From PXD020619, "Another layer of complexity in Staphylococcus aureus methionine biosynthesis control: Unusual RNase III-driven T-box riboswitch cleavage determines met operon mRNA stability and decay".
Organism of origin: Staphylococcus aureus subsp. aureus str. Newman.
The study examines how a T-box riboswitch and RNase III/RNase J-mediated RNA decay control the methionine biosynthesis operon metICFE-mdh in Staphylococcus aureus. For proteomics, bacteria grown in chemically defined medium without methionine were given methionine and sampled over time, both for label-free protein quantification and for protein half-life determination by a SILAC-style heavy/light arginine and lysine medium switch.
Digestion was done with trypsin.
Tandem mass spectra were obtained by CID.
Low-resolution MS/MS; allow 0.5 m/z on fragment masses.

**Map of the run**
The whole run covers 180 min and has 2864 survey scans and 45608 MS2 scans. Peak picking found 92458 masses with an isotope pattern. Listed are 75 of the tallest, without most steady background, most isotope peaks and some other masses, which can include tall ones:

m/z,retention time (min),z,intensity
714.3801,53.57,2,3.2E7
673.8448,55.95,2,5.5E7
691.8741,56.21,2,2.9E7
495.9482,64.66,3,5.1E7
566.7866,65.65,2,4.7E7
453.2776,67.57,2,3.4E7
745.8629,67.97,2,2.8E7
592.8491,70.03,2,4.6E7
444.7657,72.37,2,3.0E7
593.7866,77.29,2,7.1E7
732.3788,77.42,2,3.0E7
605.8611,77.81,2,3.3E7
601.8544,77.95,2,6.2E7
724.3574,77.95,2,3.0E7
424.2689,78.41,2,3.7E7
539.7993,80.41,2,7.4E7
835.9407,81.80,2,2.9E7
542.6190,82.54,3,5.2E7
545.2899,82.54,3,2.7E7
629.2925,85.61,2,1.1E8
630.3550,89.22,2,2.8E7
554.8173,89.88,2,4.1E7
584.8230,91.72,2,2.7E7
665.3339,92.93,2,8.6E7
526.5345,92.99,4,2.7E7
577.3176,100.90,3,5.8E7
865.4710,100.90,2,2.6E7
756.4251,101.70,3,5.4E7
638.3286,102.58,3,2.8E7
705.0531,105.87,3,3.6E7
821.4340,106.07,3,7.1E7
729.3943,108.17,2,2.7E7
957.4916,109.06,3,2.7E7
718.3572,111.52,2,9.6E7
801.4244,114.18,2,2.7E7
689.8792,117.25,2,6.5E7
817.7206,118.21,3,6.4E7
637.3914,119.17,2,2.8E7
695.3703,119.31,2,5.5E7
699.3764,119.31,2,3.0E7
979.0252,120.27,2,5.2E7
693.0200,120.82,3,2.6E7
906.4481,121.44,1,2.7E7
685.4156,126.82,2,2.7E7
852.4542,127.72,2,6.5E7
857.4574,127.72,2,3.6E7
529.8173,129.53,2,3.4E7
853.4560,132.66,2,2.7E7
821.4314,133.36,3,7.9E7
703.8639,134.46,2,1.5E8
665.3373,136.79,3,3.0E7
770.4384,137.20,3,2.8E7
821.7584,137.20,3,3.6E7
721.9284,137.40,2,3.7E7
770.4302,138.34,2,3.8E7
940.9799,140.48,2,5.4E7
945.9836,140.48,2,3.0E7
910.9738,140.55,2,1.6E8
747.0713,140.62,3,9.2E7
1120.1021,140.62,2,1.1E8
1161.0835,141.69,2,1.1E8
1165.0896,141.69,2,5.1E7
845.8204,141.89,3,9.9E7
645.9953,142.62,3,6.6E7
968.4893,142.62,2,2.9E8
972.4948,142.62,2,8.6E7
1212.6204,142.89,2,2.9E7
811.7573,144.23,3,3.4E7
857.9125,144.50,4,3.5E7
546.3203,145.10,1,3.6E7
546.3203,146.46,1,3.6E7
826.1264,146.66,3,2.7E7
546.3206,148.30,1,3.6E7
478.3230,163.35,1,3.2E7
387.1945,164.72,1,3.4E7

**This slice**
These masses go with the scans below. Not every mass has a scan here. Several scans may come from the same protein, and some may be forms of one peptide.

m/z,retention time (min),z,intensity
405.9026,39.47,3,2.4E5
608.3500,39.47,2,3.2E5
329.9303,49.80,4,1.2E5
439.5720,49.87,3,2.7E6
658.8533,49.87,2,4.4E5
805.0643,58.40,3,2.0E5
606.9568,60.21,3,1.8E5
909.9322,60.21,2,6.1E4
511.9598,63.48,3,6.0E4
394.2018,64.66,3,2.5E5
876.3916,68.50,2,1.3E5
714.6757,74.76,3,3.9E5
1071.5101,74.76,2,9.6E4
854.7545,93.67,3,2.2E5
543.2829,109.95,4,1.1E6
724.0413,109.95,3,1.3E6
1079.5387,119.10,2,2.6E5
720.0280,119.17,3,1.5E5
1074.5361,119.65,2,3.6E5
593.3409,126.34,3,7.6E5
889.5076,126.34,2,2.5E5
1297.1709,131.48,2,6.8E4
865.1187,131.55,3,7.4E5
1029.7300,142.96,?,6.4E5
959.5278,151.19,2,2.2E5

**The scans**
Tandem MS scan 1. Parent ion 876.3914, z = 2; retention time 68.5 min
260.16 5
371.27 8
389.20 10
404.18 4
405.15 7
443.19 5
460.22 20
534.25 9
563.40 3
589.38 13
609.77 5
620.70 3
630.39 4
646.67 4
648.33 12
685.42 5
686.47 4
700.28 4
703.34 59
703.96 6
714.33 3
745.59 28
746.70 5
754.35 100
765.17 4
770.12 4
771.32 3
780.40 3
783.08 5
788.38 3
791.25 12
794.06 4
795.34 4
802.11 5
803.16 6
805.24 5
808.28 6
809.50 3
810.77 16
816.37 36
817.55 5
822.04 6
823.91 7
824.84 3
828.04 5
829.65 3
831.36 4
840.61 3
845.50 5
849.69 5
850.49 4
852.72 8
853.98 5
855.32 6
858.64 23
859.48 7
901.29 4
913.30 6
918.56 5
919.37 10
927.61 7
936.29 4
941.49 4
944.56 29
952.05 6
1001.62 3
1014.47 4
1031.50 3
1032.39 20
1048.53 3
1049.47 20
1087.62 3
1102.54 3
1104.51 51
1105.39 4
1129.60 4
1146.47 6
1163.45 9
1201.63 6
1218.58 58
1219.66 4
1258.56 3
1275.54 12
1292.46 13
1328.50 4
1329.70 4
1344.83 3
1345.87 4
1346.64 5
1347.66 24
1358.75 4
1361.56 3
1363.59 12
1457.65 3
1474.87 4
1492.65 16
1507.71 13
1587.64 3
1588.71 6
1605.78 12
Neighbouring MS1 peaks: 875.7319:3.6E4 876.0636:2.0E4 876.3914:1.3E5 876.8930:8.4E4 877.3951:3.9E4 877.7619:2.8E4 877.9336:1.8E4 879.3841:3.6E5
Peak labels: 260.16 (y2) | 389.20 (y3) | 460.22 (y4) | 589.38 (y5) | 703.34 (y6) | 816.37 (y7) | 944.56 (y8) | 1104.51 (y9) | 1218.58 (y10) | 1347.66 (y11) | 1507.71 (y12) | 754.35 (y12++) | 810.77 (y13++) | 405.15 (b3) | 534.25 (b4) | 648.33 (b5) | 808.28 (b6) | 936.29 (b7) | 1049.47 (b8) | 1163.45 (b9) | 1292.46 (b10) | 1363.59 (b11) | 1492.65 (b12) | 1605.78 (b13) | 371.27 (y3-H2O) | 443.19 (y4-NH3) | 685.42 (y6-H2O) | 1087.62 (y9-NH3) | 1201.63 (y10-NH3) | 1329.70 (y11-H2O) | 745.59 (y12-H2O++) | 630.39 (b5-H2O) | 791.25 (b6-NH3) | 919.37 (b7-NH3) | 1031.50 (b8-H2O) | 1032.39 (b8-NH3) | 1146.47 (b9-NH3) | 1275.54 (b10-NH3) | 1346.64 (b11-NH3) | 1587.64 (b13-H2O) | 1588.71 (b13-NH3) | 780.40 (a6) | 817.55 (y7 iso1) | 1105.39 (y9 iso1) | 1219.66 (y10 iso1)
Best hit: MLC[+57.0215]ENC[+57.0215]QLNEAELK
How sure: 99%

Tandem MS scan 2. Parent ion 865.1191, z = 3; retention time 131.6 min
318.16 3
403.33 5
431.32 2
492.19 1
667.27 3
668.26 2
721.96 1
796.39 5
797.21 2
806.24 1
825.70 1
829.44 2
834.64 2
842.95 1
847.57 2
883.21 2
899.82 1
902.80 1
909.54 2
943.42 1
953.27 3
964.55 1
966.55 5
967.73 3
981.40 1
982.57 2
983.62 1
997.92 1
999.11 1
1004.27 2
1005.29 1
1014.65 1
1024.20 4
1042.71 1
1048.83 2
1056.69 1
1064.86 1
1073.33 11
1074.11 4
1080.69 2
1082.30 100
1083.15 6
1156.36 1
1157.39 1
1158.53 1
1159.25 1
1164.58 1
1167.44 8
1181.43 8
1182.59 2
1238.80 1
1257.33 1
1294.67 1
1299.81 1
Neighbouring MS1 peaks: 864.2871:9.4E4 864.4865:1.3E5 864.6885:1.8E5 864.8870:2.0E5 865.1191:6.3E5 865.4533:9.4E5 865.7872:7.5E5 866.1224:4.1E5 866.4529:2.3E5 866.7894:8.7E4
Peak labels: 667.27 (y6) | 796.39 (y7) | 909.54 (y8) | 966.55 (y9) | 1080.69 (y10) | 1181.43 (y11) | 1082.30 (y20++) | 1167.44 (y22++) | 318.16 (b3) | 431.32 (b4) | 1073.33 (y20-H2O++) | 403.33 (a4) | 668.26 (y6 iso1) | 797.21 (y7 iso1) | 967.73 (y9 iso1) | 1182.59 (y11 iso1)
Best hit: LFGIPMGIKDNIITNGLETTC[+57.0215]ASK
How sure: 99%

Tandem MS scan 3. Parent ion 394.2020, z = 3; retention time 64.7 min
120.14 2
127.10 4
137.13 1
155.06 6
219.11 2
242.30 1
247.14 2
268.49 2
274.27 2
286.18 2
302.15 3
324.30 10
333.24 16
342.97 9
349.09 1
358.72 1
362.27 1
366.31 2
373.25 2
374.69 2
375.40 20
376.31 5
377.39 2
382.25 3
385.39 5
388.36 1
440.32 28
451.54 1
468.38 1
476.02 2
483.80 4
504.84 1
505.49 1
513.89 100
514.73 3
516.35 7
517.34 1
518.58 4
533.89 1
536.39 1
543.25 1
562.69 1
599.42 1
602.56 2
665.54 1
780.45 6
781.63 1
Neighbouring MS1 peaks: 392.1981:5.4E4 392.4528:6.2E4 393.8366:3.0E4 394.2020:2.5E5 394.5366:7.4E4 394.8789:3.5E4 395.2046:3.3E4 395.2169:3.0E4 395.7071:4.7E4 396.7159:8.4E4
Peak labels: 333.24 (y5++) | 780.45 (y6) | 440.32 (y7++) | 342.97 (y8+++) | 375.40 (y9+++) | 302.15 (b3) | 516.35 (b5) | 324.30 (y5-H2O++) | 127.10 (a2) | 373.25 (a4) | 513.89 (y8++ or b9++) | 517.34 (b5 iso1) | 781.63 (y6 iso1)
Best hit: GPFVDEHLMK[+8.0142]
How sure: 99%

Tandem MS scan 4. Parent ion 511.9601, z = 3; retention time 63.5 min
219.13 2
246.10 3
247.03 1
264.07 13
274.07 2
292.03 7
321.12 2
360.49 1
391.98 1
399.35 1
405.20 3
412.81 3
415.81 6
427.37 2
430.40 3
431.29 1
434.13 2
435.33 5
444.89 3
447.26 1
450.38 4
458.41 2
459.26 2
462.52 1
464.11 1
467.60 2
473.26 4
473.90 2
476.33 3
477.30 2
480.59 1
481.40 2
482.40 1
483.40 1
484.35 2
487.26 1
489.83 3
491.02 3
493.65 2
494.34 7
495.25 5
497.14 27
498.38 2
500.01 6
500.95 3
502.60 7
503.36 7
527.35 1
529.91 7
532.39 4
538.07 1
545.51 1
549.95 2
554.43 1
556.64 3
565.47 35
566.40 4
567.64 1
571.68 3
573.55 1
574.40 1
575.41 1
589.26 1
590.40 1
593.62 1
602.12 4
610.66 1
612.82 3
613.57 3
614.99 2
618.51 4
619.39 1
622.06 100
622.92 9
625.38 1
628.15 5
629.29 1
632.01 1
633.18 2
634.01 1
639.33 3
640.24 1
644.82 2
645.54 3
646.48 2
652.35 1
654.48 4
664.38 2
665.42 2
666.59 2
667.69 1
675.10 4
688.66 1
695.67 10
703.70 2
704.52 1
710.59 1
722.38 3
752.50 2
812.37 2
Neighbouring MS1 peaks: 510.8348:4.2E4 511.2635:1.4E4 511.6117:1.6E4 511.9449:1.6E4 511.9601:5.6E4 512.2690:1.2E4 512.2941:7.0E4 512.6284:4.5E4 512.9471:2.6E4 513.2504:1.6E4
Peak labels: 565.47 (y10++) | 622.06 (y11++) | 695.67 (y12++) | 292.03 (b2) | 405.20 (b3) | 476.33 (b4) | 264.07 (a2)
Best hit: [+57.0215]-SFLALDKENAIKK
How sure: 85%

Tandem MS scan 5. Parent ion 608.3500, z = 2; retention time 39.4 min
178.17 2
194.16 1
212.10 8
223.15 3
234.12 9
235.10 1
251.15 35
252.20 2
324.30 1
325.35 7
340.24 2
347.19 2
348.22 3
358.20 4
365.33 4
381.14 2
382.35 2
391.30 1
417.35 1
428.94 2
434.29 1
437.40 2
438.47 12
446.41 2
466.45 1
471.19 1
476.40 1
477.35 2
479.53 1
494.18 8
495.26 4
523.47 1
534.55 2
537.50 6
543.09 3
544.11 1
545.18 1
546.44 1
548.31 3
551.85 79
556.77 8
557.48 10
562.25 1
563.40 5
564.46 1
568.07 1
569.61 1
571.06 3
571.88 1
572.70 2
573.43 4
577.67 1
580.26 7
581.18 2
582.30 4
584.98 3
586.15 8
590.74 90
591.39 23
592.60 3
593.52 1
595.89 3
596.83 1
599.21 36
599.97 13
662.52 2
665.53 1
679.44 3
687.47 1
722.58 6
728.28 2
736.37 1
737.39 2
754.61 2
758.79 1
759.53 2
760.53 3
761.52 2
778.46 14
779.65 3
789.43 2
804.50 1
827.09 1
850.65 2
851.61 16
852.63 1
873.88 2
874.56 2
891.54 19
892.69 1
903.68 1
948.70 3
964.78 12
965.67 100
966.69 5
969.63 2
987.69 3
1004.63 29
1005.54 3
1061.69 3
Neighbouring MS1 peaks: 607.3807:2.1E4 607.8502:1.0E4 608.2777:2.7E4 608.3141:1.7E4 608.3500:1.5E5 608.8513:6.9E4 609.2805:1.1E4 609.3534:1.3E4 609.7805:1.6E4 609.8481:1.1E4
Peak labels: 212.10 (y2) | 325.35 (y3) | 438.47 (y4) | 537.50 (y5) | 722.58 (y7) | 851.61 (y8) | 965.67 (y9) | 551.85 (y10++) | 251.15 (b2) | 365.33 (b3) | 679.44 (b6) | 778.46 (b7) | 891.54 (b8) | 1004.63 (b9) | 1061.69 (b10) | 948.70 (y9-NH3) | 348.22 (b3-NH3) | 760.53 (b7-H2O) | 874.56 (b8-NH3) | 987.69 (b9-NH3) | 223.15 (a2) | 591.39 (b5-NH3 or y6-NH3) | 599.21 (precursor-H2O++) | 779.65 (b7 iso1) | 852.63 (y8 iso1) | 892.69 (b8 iso1) | 966.69 (y9 iso1) | 1005.54 (b9 iso1)
Best hit: LHNENAVLIGK[+8.0142]
How sure: 99%

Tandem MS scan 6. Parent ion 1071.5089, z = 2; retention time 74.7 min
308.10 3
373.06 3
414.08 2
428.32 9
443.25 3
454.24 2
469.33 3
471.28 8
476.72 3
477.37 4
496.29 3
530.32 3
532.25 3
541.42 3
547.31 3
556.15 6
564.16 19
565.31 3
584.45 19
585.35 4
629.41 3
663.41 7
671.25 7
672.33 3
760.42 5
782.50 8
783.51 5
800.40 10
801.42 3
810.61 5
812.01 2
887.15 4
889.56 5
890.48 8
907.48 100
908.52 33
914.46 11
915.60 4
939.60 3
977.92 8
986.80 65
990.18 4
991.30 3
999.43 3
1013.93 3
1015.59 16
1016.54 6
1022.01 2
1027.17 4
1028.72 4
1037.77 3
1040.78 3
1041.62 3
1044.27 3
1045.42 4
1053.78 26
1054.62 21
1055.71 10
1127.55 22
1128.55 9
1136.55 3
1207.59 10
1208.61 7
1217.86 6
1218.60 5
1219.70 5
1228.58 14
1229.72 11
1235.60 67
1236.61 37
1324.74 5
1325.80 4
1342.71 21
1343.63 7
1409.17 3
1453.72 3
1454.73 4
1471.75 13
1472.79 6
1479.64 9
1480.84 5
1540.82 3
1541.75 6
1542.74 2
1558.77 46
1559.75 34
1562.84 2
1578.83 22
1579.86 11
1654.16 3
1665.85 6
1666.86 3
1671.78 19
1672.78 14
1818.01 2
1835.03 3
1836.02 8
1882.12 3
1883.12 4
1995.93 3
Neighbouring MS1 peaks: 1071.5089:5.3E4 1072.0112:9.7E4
Peak labels: 477.37 (y4) | 663.41 (y6) | 907.48 (y8) | 1127.55 (y10) | 1228.58 (y11) | 1342.71 (y12) | 1471.75 (y13) | 1558.77 (y14) | 1671.78 (y15) | 986.80 (y17++) | 1022.01 (y18++) | 308.10 (b3) | 471.28 (b4) | 584.45 (b5) | 671.25 (b6) | 800.40 (b7) | 914.46 (b8) | 1015.59 (b9) | 1235.60 (b11) | 1479.64 (b13) | 1578.83 (b14) | 1665.85 (b15) | 1995.93 (b18) | 547.31 (y5-NH3) | 889.56 (y8-H2O) | 890.48 (y8-NH3) | 1324.74 (y12-H2O) | 1453.72 (y13-H2O) | 1454.73 (y13-NH3) | 1541.75 (y14-NH3) | 782.50 (b7-H2O) | 1218.60 (b11-NH3) | 443.25 (a4) | 1207.59 (a11) | 564.16 (y5 or y10++) | 585.35 (b5 iso1) | 672.33 (b6 iso1) | 783.51 (b7-H2O iso1) | 801.42 (b7 iso1) | 908.52 (y8 iso1) | 915.60 (b8 iso1) | 1016.54 (b9 iso1) | 1128.55 (y10 iso1) | 1229.72 (y11 iso1) | 1236.61 (b11 iso1) | 1325.80 (y12-H2O iso1) | 1343.63 (y12 iso1) | 1472.79 (y13 iso1) | 1480.84 (b13 iso1) | 1542.74 (y14-NH3 iso1) | 1559.75 (y14 iso1) | 1579.86 (b14 iso1) | 1666.86 (b15 iso1) | 1672.78 (y15 iso1)
Best hit: VAHYISENTGYPFVSSENK
How sure: 99%

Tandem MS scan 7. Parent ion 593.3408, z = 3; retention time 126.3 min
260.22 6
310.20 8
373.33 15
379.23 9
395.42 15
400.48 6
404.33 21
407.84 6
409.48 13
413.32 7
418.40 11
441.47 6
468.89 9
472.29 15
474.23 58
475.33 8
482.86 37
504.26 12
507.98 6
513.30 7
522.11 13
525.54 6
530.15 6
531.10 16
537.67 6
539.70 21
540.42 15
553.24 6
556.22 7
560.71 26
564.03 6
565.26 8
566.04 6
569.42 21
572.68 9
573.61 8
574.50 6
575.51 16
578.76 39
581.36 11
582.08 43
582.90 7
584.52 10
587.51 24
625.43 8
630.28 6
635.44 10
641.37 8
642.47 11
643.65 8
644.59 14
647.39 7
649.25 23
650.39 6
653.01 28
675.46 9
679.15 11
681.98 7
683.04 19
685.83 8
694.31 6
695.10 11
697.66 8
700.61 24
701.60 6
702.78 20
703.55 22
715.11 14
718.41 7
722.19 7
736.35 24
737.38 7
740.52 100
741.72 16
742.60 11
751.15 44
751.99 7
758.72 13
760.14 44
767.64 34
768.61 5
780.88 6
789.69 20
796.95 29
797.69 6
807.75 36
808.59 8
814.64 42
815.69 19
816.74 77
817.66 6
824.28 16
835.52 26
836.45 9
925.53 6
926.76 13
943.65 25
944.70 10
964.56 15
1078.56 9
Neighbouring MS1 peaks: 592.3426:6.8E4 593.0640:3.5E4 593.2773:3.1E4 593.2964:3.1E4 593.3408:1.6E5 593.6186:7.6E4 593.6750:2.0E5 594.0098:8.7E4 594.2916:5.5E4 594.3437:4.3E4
Peak labels: 260.22 (y2) | 373.33 (y3) | 587.51 (y5) | 700.61 (y6) | 814.64 (y7) | 407.84 (y7++) | 943.65 (y8) | 472.29 (y8++) | 522.11 (y9++) | 789.69 (y13++) | 736.35 (b6) | 835.52 (b7) | 418.40 (b7++) | 964.56 (b8) | 482.86 (b8++) | 1078.56 (b9) | 653.01 (b11++) | 703.55 (b12++) | 760.14 (b13++) | 816.74 (b14++) | 718.41 (b6-H2O) | 409.48 (b7-H2O++) | 751.15 (b13-H2O++) | 807.75 (b14-H2O++) | 701.60 (y6 iso1) | 737.38 (b6 iso1) | 815.69 (y7 iso1) | 836.45 (b7 iso1) | 944.70 (y8 iso1)
Best hit: SIRYESVENLLTLIK
How sure: 99%

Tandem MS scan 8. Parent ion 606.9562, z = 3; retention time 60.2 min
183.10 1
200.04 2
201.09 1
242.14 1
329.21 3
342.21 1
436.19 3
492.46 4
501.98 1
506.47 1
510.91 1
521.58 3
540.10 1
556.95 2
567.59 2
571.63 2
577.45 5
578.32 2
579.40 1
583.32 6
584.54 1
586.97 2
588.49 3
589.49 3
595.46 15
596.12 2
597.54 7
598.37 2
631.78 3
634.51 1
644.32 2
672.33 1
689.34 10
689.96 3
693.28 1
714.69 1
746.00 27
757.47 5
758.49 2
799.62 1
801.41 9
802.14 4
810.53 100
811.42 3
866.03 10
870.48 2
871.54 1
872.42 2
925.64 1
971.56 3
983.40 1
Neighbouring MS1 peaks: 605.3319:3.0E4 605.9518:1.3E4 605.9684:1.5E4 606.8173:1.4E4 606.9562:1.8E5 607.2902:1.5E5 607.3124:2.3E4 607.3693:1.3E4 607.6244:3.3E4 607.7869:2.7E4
Peak labels: 631.78 (y11++) | 689.34 (y12++) | 746.00 (y13++) | 810.53 (y14++) | 200.04 (b2) | 329.21 (b3) | 801.41 (y14-H2O++)
Best hit: AQELDELQAKDQMDGK
How sure: 99%

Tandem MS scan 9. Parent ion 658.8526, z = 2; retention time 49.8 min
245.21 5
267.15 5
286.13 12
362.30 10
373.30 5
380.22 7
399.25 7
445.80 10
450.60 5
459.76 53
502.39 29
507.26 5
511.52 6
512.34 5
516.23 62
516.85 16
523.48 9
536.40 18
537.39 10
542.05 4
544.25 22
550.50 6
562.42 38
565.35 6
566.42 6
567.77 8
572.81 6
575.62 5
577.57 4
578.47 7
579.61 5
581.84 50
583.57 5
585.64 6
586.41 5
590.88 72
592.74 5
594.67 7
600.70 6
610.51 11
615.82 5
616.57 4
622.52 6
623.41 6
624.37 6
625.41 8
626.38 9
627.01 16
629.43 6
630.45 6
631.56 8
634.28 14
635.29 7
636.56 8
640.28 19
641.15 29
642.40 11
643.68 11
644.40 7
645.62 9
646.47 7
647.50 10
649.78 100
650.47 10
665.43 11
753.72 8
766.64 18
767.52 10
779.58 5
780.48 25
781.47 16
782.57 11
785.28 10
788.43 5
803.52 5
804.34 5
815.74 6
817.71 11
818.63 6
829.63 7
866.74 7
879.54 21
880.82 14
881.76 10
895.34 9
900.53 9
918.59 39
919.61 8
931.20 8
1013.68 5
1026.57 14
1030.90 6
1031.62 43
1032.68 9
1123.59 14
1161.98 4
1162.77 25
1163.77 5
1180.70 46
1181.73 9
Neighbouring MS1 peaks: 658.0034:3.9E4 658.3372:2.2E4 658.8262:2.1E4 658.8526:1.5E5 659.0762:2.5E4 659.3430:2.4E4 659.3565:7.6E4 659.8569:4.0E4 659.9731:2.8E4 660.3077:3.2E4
Peak labels: 286.13 (y2) | 399.25 (y3) | 536.40 (y4) | 665.43 (y5) | 780.48 (y6) | 879.54 (y7) | 1026.57 (y8) | 1123.59 (y9) | 562.42 (y9++) | 1180.70 (y10) | 590.88 (y10++) | 918.59 (b8) | 459.76 (b8++) | 1031.62 (b9) | 900.53 (b8-H2O) | 1013.68 (b9-H2O) | 581.84 (b10++ or y10-H2O++) | 649.78 (precursor-H2O++) | 919.61 (b8 iso1) | 1032.68 (b9 iso1) | 1181.73 (y10 iso1)
Best hit: K[+8.0142]GPFVDEHLMK[+8.0142]
How sure: 99%

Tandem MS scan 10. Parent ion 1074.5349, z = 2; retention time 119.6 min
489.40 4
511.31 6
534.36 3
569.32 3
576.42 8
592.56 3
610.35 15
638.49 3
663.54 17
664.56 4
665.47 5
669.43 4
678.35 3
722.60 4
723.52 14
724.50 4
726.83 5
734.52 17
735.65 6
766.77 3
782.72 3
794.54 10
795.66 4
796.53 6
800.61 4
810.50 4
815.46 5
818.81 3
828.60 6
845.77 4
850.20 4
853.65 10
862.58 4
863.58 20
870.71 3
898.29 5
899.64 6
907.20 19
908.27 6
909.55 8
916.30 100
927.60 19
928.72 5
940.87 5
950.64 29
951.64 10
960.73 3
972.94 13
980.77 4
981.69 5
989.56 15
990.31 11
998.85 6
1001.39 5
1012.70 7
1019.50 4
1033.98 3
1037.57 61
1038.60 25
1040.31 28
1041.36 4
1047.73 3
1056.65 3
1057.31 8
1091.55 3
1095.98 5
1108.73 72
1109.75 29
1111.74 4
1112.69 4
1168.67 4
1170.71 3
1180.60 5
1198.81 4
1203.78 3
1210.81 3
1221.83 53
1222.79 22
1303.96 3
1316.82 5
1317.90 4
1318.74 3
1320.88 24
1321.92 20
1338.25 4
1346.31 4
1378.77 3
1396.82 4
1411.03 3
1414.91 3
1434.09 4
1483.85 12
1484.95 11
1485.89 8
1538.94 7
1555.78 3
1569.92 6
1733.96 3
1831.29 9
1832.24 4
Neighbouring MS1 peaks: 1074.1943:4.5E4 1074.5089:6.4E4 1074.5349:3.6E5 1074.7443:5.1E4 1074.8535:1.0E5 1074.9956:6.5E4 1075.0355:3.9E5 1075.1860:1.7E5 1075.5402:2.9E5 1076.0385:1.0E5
Peak labels: 489.40 (y4) | 576.42 (y5) | 663.54 (y6) | 734.52 (y7) | 863.58 (y8) | 950.64 (y9) | 1037.57 (y10) | 1108.73 (y11) | 1221.83 (y12) | 1320.88 (y13) | 1483.85 (y14) | 1733.96 (y16) | 1831.29 (y17) | 916.30 (y17++) | 972.94 (y18++) | 665.47 (b6) | 828.60 (b7) | 927.60 (b8) | 1111.74 (b10) | 1198.81 (b11) | 1414.91 (b13) | 1091.55 (y11-NH3) | 1203.78 (y12-H2O) | 907.20 (y17-H2O++) | 810.50 (b7-H2O) | 909.55 (b8-H2O) | 1396.82 (b13-H2O) | 800.61 (a7) | 899.64 (a8) | 1012.70 (a9) | 664.56 (y6 iso1) | 735.65 (y7 iso1) | 928.72 (b8 iso1) | 951.64 (y9 iso1) | 1038.60 (y10 iso1) | 1109.75 (y11 iso1) | 1222.79 (y12 iso1) | 1321.92 (y13 iso1) | 1484.95 (y14 iso1) | 1832.24 (y17 iso1)
Best hit: FGIPSYYVIASSEASSNLSR
How sure: 99%

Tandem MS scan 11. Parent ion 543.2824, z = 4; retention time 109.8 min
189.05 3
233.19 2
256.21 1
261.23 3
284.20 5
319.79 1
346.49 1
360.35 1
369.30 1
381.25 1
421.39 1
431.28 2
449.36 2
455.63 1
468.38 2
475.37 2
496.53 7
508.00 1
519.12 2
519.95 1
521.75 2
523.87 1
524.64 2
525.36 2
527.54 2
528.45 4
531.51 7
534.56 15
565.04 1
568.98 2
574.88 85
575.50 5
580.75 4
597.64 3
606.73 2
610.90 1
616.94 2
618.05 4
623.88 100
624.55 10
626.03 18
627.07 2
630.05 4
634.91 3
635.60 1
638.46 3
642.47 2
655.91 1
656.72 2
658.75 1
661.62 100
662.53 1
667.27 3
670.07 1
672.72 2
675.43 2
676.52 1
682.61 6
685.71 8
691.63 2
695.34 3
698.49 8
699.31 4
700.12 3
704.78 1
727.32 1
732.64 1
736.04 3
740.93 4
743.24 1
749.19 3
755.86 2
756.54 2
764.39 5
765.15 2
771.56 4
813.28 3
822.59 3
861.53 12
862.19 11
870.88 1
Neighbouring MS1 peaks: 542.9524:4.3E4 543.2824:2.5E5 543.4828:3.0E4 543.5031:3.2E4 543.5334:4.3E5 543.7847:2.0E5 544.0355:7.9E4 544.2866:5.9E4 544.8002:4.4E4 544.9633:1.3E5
Peak labels: 638.46 (y5) | 626.03 (y11++) | 755.86 (y13++) | 861.53 (y15++) | 574.88 (y15+++) | 623.88 (y16+++) | 661.62 (y17+++) | 189.05 (b2) | 449.36 (b4) | 284.20 (b3-H2O)
Best hit: STIFPNFIGHTFAVYDGRK
How sure: 99%

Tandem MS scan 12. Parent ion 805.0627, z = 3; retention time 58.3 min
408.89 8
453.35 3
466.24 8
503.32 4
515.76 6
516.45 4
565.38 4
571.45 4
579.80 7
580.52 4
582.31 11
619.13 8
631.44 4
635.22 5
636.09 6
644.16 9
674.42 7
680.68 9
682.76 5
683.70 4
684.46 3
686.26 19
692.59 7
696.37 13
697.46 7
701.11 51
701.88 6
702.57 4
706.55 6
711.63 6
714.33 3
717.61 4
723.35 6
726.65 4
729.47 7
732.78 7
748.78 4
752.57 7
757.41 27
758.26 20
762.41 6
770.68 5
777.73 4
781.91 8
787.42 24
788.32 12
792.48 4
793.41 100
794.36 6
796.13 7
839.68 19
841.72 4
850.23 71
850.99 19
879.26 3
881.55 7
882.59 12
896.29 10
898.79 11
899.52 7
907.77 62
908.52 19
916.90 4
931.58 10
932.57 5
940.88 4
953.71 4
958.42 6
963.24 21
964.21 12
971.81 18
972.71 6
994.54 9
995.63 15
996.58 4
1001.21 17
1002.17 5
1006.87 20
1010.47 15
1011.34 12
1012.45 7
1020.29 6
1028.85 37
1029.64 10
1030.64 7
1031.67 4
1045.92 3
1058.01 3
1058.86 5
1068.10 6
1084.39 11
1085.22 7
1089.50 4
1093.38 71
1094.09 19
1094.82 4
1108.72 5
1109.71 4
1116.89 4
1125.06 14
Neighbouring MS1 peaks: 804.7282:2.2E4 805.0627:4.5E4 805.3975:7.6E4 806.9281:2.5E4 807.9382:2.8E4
Peak labels: 503.32 (y4) | 631.44 (y5) | 931.58 (y8) | 466.24 (y8++) | 644.16 (y11++) | 701.11 (y12++) | 757.41 (y13++) | 850.23 (y15++) | 907.77 (y16++) | 971.81 (y17++) | 1028.85 (y18++) | 1093.38 (y19++) | 714.33 (b6) | 582.31 (b5-NH3) | 696.37 (b6-H2O) | 994.54 (b9-H2O) | 686.26 (y18+++ or a6) | 697.46 (b6-H2O iso1) | 932.57 (y8 iso1)
Best hit: QVENQDGQINQQVDNAKENIK selected as M+1
How sure: 70%
Other possibilities: QVENQDGQINQ[+0.9840]QVDNAKENIK (prob. 5%); QVENQDGQIN[+0.9840]QQVDNAKENIK (prob. 5%)

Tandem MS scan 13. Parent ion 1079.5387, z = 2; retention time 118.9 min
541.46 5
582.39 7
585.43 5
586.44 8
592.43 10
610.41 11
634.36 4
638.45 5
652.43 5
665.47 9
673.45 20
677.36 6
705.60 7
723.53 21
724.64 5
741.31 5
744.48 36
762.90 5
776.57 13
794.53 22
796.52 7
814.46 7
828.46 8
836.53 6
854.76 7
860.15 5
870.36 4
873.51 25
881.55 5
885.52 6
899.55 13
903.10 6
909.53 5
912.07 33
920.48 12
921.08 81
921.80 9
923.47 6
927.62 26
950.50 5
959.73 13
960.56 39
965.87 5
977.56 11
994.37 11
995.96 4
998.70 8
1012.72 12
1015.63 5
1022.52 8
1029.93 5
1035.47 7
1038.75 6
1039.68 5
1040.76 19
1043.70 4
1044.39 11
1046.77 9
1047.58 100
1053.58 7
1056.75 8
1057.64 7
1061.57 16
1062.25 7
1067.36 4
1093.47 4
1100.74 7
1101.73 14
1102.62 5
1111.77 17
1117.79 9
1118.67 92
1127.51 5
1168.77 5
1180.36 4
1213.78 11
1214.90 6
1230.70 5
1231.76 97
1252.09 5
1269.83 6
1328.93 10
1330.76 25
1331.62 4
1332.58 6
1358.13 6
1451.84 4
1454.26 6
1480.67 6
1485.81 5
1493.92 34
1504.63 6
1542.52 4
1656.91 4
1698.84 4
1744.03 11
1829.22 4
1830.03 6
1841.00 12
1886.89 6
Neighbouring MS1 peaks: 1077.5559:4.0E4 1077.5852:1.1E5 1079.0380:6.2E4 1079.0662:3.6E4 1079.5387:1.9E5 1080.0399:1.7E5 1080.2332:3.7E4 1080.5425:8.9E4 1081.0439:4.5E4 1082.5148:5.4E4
Against scan 10, this peptide measures about 10.01 Da heavier. Shared peaks include that scan's b6, b7, b8 and b10. Shifted by that mass: that scan's y5 to 586.44, y6 to 673.45, y7 to 744.48, y8 to 873.51, y9 to 960.56.
Peak labels: 586.44 (y5) | 673.45 (y6) | 744.48 (y7) | 873.51 (y8) | 960.56 (y9) | 1047.58 (y10) | 1118.67 (y11) | 1231.76 (y12) | 1330.76 (y13) | 1493.92 (y14) | 1656.91 (y15) | 1744.03 (y16) | 1841.00 (y17) | 921.08 (y17++) | 977.56 (y18++) | 665.47 (b6) | 828.46 (b7) | 927.62 (b8) | 1040.76 (b9) | 1111.77 (b10) | 1485.81 (b14) | 1886.89 (b18) | 1213.78 (y12-H2O) | 912.07 (y17-H2O++) | 909.53 (b8-H2O) | 1022.52 (b9-H2O) | 899.55 (a8) | 1012.72 (a9) | 1214.90 (y12-H2O iso1) | 1331.62 (y13 iso1)
Best hit: FGIPSYYVIASSEASSNLSR[+10.0083]
How sure: 99%

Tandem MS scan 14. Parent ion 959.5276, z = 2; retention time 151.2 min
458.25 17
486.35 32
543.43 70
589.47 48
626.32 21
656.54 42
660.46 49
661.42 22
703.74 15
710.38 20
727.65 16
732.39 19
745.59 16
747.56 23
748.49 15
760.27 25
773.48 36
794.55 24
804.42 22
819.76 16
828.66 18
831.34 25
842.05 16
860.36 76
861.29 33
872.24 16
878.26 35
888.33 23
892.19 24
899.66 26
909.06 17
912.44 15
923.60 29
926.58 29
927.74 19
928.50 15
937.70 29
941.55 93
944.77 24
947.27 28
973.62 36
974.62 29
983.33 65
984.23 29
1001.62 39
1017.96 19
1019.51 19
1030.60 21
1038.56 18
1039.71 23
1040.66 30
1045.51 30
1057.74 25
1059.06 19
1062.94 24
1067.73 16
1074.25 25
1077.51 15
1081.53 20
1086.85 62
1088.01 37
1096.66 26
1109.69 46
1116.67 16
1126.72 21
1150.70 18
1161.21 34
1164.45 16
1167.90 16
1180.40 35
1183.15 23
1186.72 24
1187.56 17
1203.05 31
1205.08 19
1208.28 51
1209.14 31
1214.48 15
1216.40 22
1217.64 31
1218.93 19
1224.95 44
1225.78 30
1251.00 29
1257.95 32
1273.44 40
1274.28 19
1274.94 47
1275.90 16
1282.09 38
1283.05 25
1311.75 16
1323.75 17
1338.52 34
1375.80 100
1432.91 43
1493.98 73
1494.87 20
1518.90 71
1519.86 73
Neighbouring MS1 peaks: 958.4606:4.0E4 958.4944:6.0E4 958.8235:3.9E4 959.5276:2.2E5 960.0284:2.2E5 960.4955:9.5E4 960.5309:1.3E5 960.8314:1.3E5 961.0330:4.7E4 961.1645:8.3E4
Peak labels: 486.35 (y4) | 543.43 (y5) | 656.54 (y6) | 899.66 (y8) | 1186.72 (y11) | 1257.95 (y12) | 732.39 (b7) | 1019.51 (b10) | 1375.80 (b13) | 1432.91 (b14) | 1001.62 (b10-H2O) | 1116.67 (b11-H2O) | 1187.56 (y11 iso1)
Best hit: [+26.0157]-FGLVAFASSLDQIGPLTR
How sure: 40%

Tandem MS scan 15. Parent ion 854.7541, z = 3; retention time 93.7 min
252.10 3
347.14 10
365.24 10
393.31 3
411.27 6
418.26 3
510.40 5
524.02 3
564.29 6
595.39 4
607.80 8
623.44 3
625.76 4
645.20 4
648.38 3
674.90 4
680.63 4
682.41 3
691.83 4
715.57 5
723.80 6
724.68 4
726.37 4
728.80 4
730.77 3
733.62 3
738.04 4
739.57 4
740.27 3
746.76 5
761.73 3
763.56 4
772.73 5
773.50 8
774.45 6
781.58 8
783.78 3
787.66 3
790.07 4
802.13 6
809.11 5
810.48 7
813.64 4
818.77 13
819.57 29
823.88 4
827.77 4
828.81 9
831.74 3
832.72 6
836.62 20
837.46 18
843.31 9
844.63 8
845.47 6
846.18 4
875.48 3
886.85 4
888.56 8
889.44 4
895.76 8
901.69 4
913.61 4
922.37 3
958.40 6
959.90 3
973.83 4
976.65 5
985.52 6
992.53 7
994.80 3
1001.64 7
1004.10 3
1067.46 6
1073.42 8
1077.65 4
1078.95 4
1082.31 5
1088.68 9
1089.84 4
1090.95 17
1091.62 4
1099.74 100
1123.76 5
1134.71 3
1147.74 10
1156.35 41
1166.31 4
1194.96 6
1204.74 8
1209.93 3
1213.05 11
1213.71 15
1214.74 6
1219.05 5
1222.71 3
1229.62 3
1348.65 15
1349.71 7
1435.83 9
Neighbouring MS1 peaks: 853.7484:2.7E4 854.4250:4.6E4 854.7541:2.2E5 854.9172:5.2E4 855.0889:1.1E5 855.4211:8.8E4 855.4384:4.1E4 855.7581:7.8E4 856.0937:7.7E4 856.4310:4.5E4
Peak labels: 418.26 (y3) | 773.50 (y6) | 888.56 (y7) | 1088.68 (y9) | 1348.65 (y11) | 674.90 (y11++) | 1435.83 (y12) | 844.63 (y14++) | 901.69 (y15++) | 1099.74 (y19++) | 1156.35 (y20++) | 1213.05 (y21++) | 365.24 (b3) | 648.38 (b6) | 875.48 (b8) | 607.80 (b11++) | 738.04 (b13++) | 781.58 (b14++) | 889.44 (y7 iso1) | 1089.84 (y9 iso1) | 1349.71 (y11 iso1)
Best hit: HNIPVSINHDSPYSIDQNLWGR
How sure: 99%

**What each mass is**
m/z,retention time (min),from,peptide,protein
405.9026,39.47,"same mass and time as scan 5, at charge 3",LHNENAVLIGK[+8.0142],gatA
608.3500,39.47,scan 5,LHNENAVLIGK[+8.0142],gatA
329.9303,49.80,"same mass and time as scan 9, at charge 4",K[+8.0142]GPFVDEHLMK[+8.0142],rpsS
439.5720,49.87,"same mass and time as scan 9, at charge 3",K[+8.0142]GPFVDEHLMK[+8.0142],rpsS
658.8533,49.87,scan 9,K[+8.0142]GPFVDEHLMK[+8.0142],rpsS
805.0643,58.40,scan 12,QVENQDGQINQQVDNAKENIK selected as M+1 (modification uncertain),Uncharacterized protein (A0A0H3KAC7)
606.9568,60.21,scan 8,AQELDELQAKDQMDGK,gatA
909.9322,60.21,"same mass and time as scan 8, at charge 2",AQELDELQAKDQMDGK,gatA
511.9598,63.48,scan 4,[+57.0215]-SFLALDKENAIKK,gatA
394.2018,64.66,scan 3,GPFVDEHLMK[+8.0142],rpsS
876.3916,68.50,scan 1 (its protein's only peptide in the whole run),MLC[+57.0215]ENC[+57.0215]QLNEAELK,"Nucleotide excision repair protein, with UvrB/UvrC motif (A0AB74Q2L0) (rests on one peptide)"
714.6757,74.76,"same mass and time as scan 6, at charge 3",VAHYISENTGYPFVSSENK,fumC
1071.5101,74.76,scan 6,VAHYISENTGYPFVSSENK,fumC
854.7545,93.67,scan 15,HNIPVSINHDSPYSIDQNLWGR,argG
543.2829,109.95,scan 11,STIFPNFIGHTFAVYDGRK,rpsS
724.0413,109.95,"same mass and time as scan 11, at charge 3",STIFPNFIGHTFAVYDGRK,rpsS
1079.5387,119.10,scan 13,FGIPSYYVIASSEASSNLSR[+10.0083],gatA
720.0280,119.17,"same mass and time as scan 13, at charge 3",FGIPSYYVIASSEASSNLSR[+10.0083],gatA
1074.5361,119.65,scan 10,FGIPSYYVIASSEASSNLSR,gatA
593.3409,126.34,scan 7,SIRYESVENLLTLIK,gatA
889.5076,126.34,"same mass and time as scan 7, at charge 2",SIRYESVENLLTLIK,gatA
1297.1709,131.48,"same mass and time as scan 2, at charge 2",LFGIPMGIKDNIITNGLETTC[+57.0215]ASK,gatA
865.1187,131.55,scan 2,LFGIPMGIKDNIITNGLETTC[+57.0215]ASK,gatA
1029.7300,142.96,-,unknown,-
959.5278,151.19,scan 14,[+26.0157]-FGLVAFASSLDQIGPLTR (only a guess),"gatA, if the peptide is right"

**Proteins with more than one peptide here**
- Scans 2, 4, 5, 7, 8, 10 and 13: 6 peptides of Glutamyl-tRNA(Gln) amidotransferase subunit A (gatA, A6QIC8). These scans cover residues 2-16, 42-94, 111-121 and 304-323 of its 485 residues. Scan 14 may belong here too.
- Scans 3, 9 and 11: 3 peptides of Small ribosomal subunit protein uS19 (rpsS, A6QJ88). These scans cover residues 7-17 and 38-56 of its 92 residues.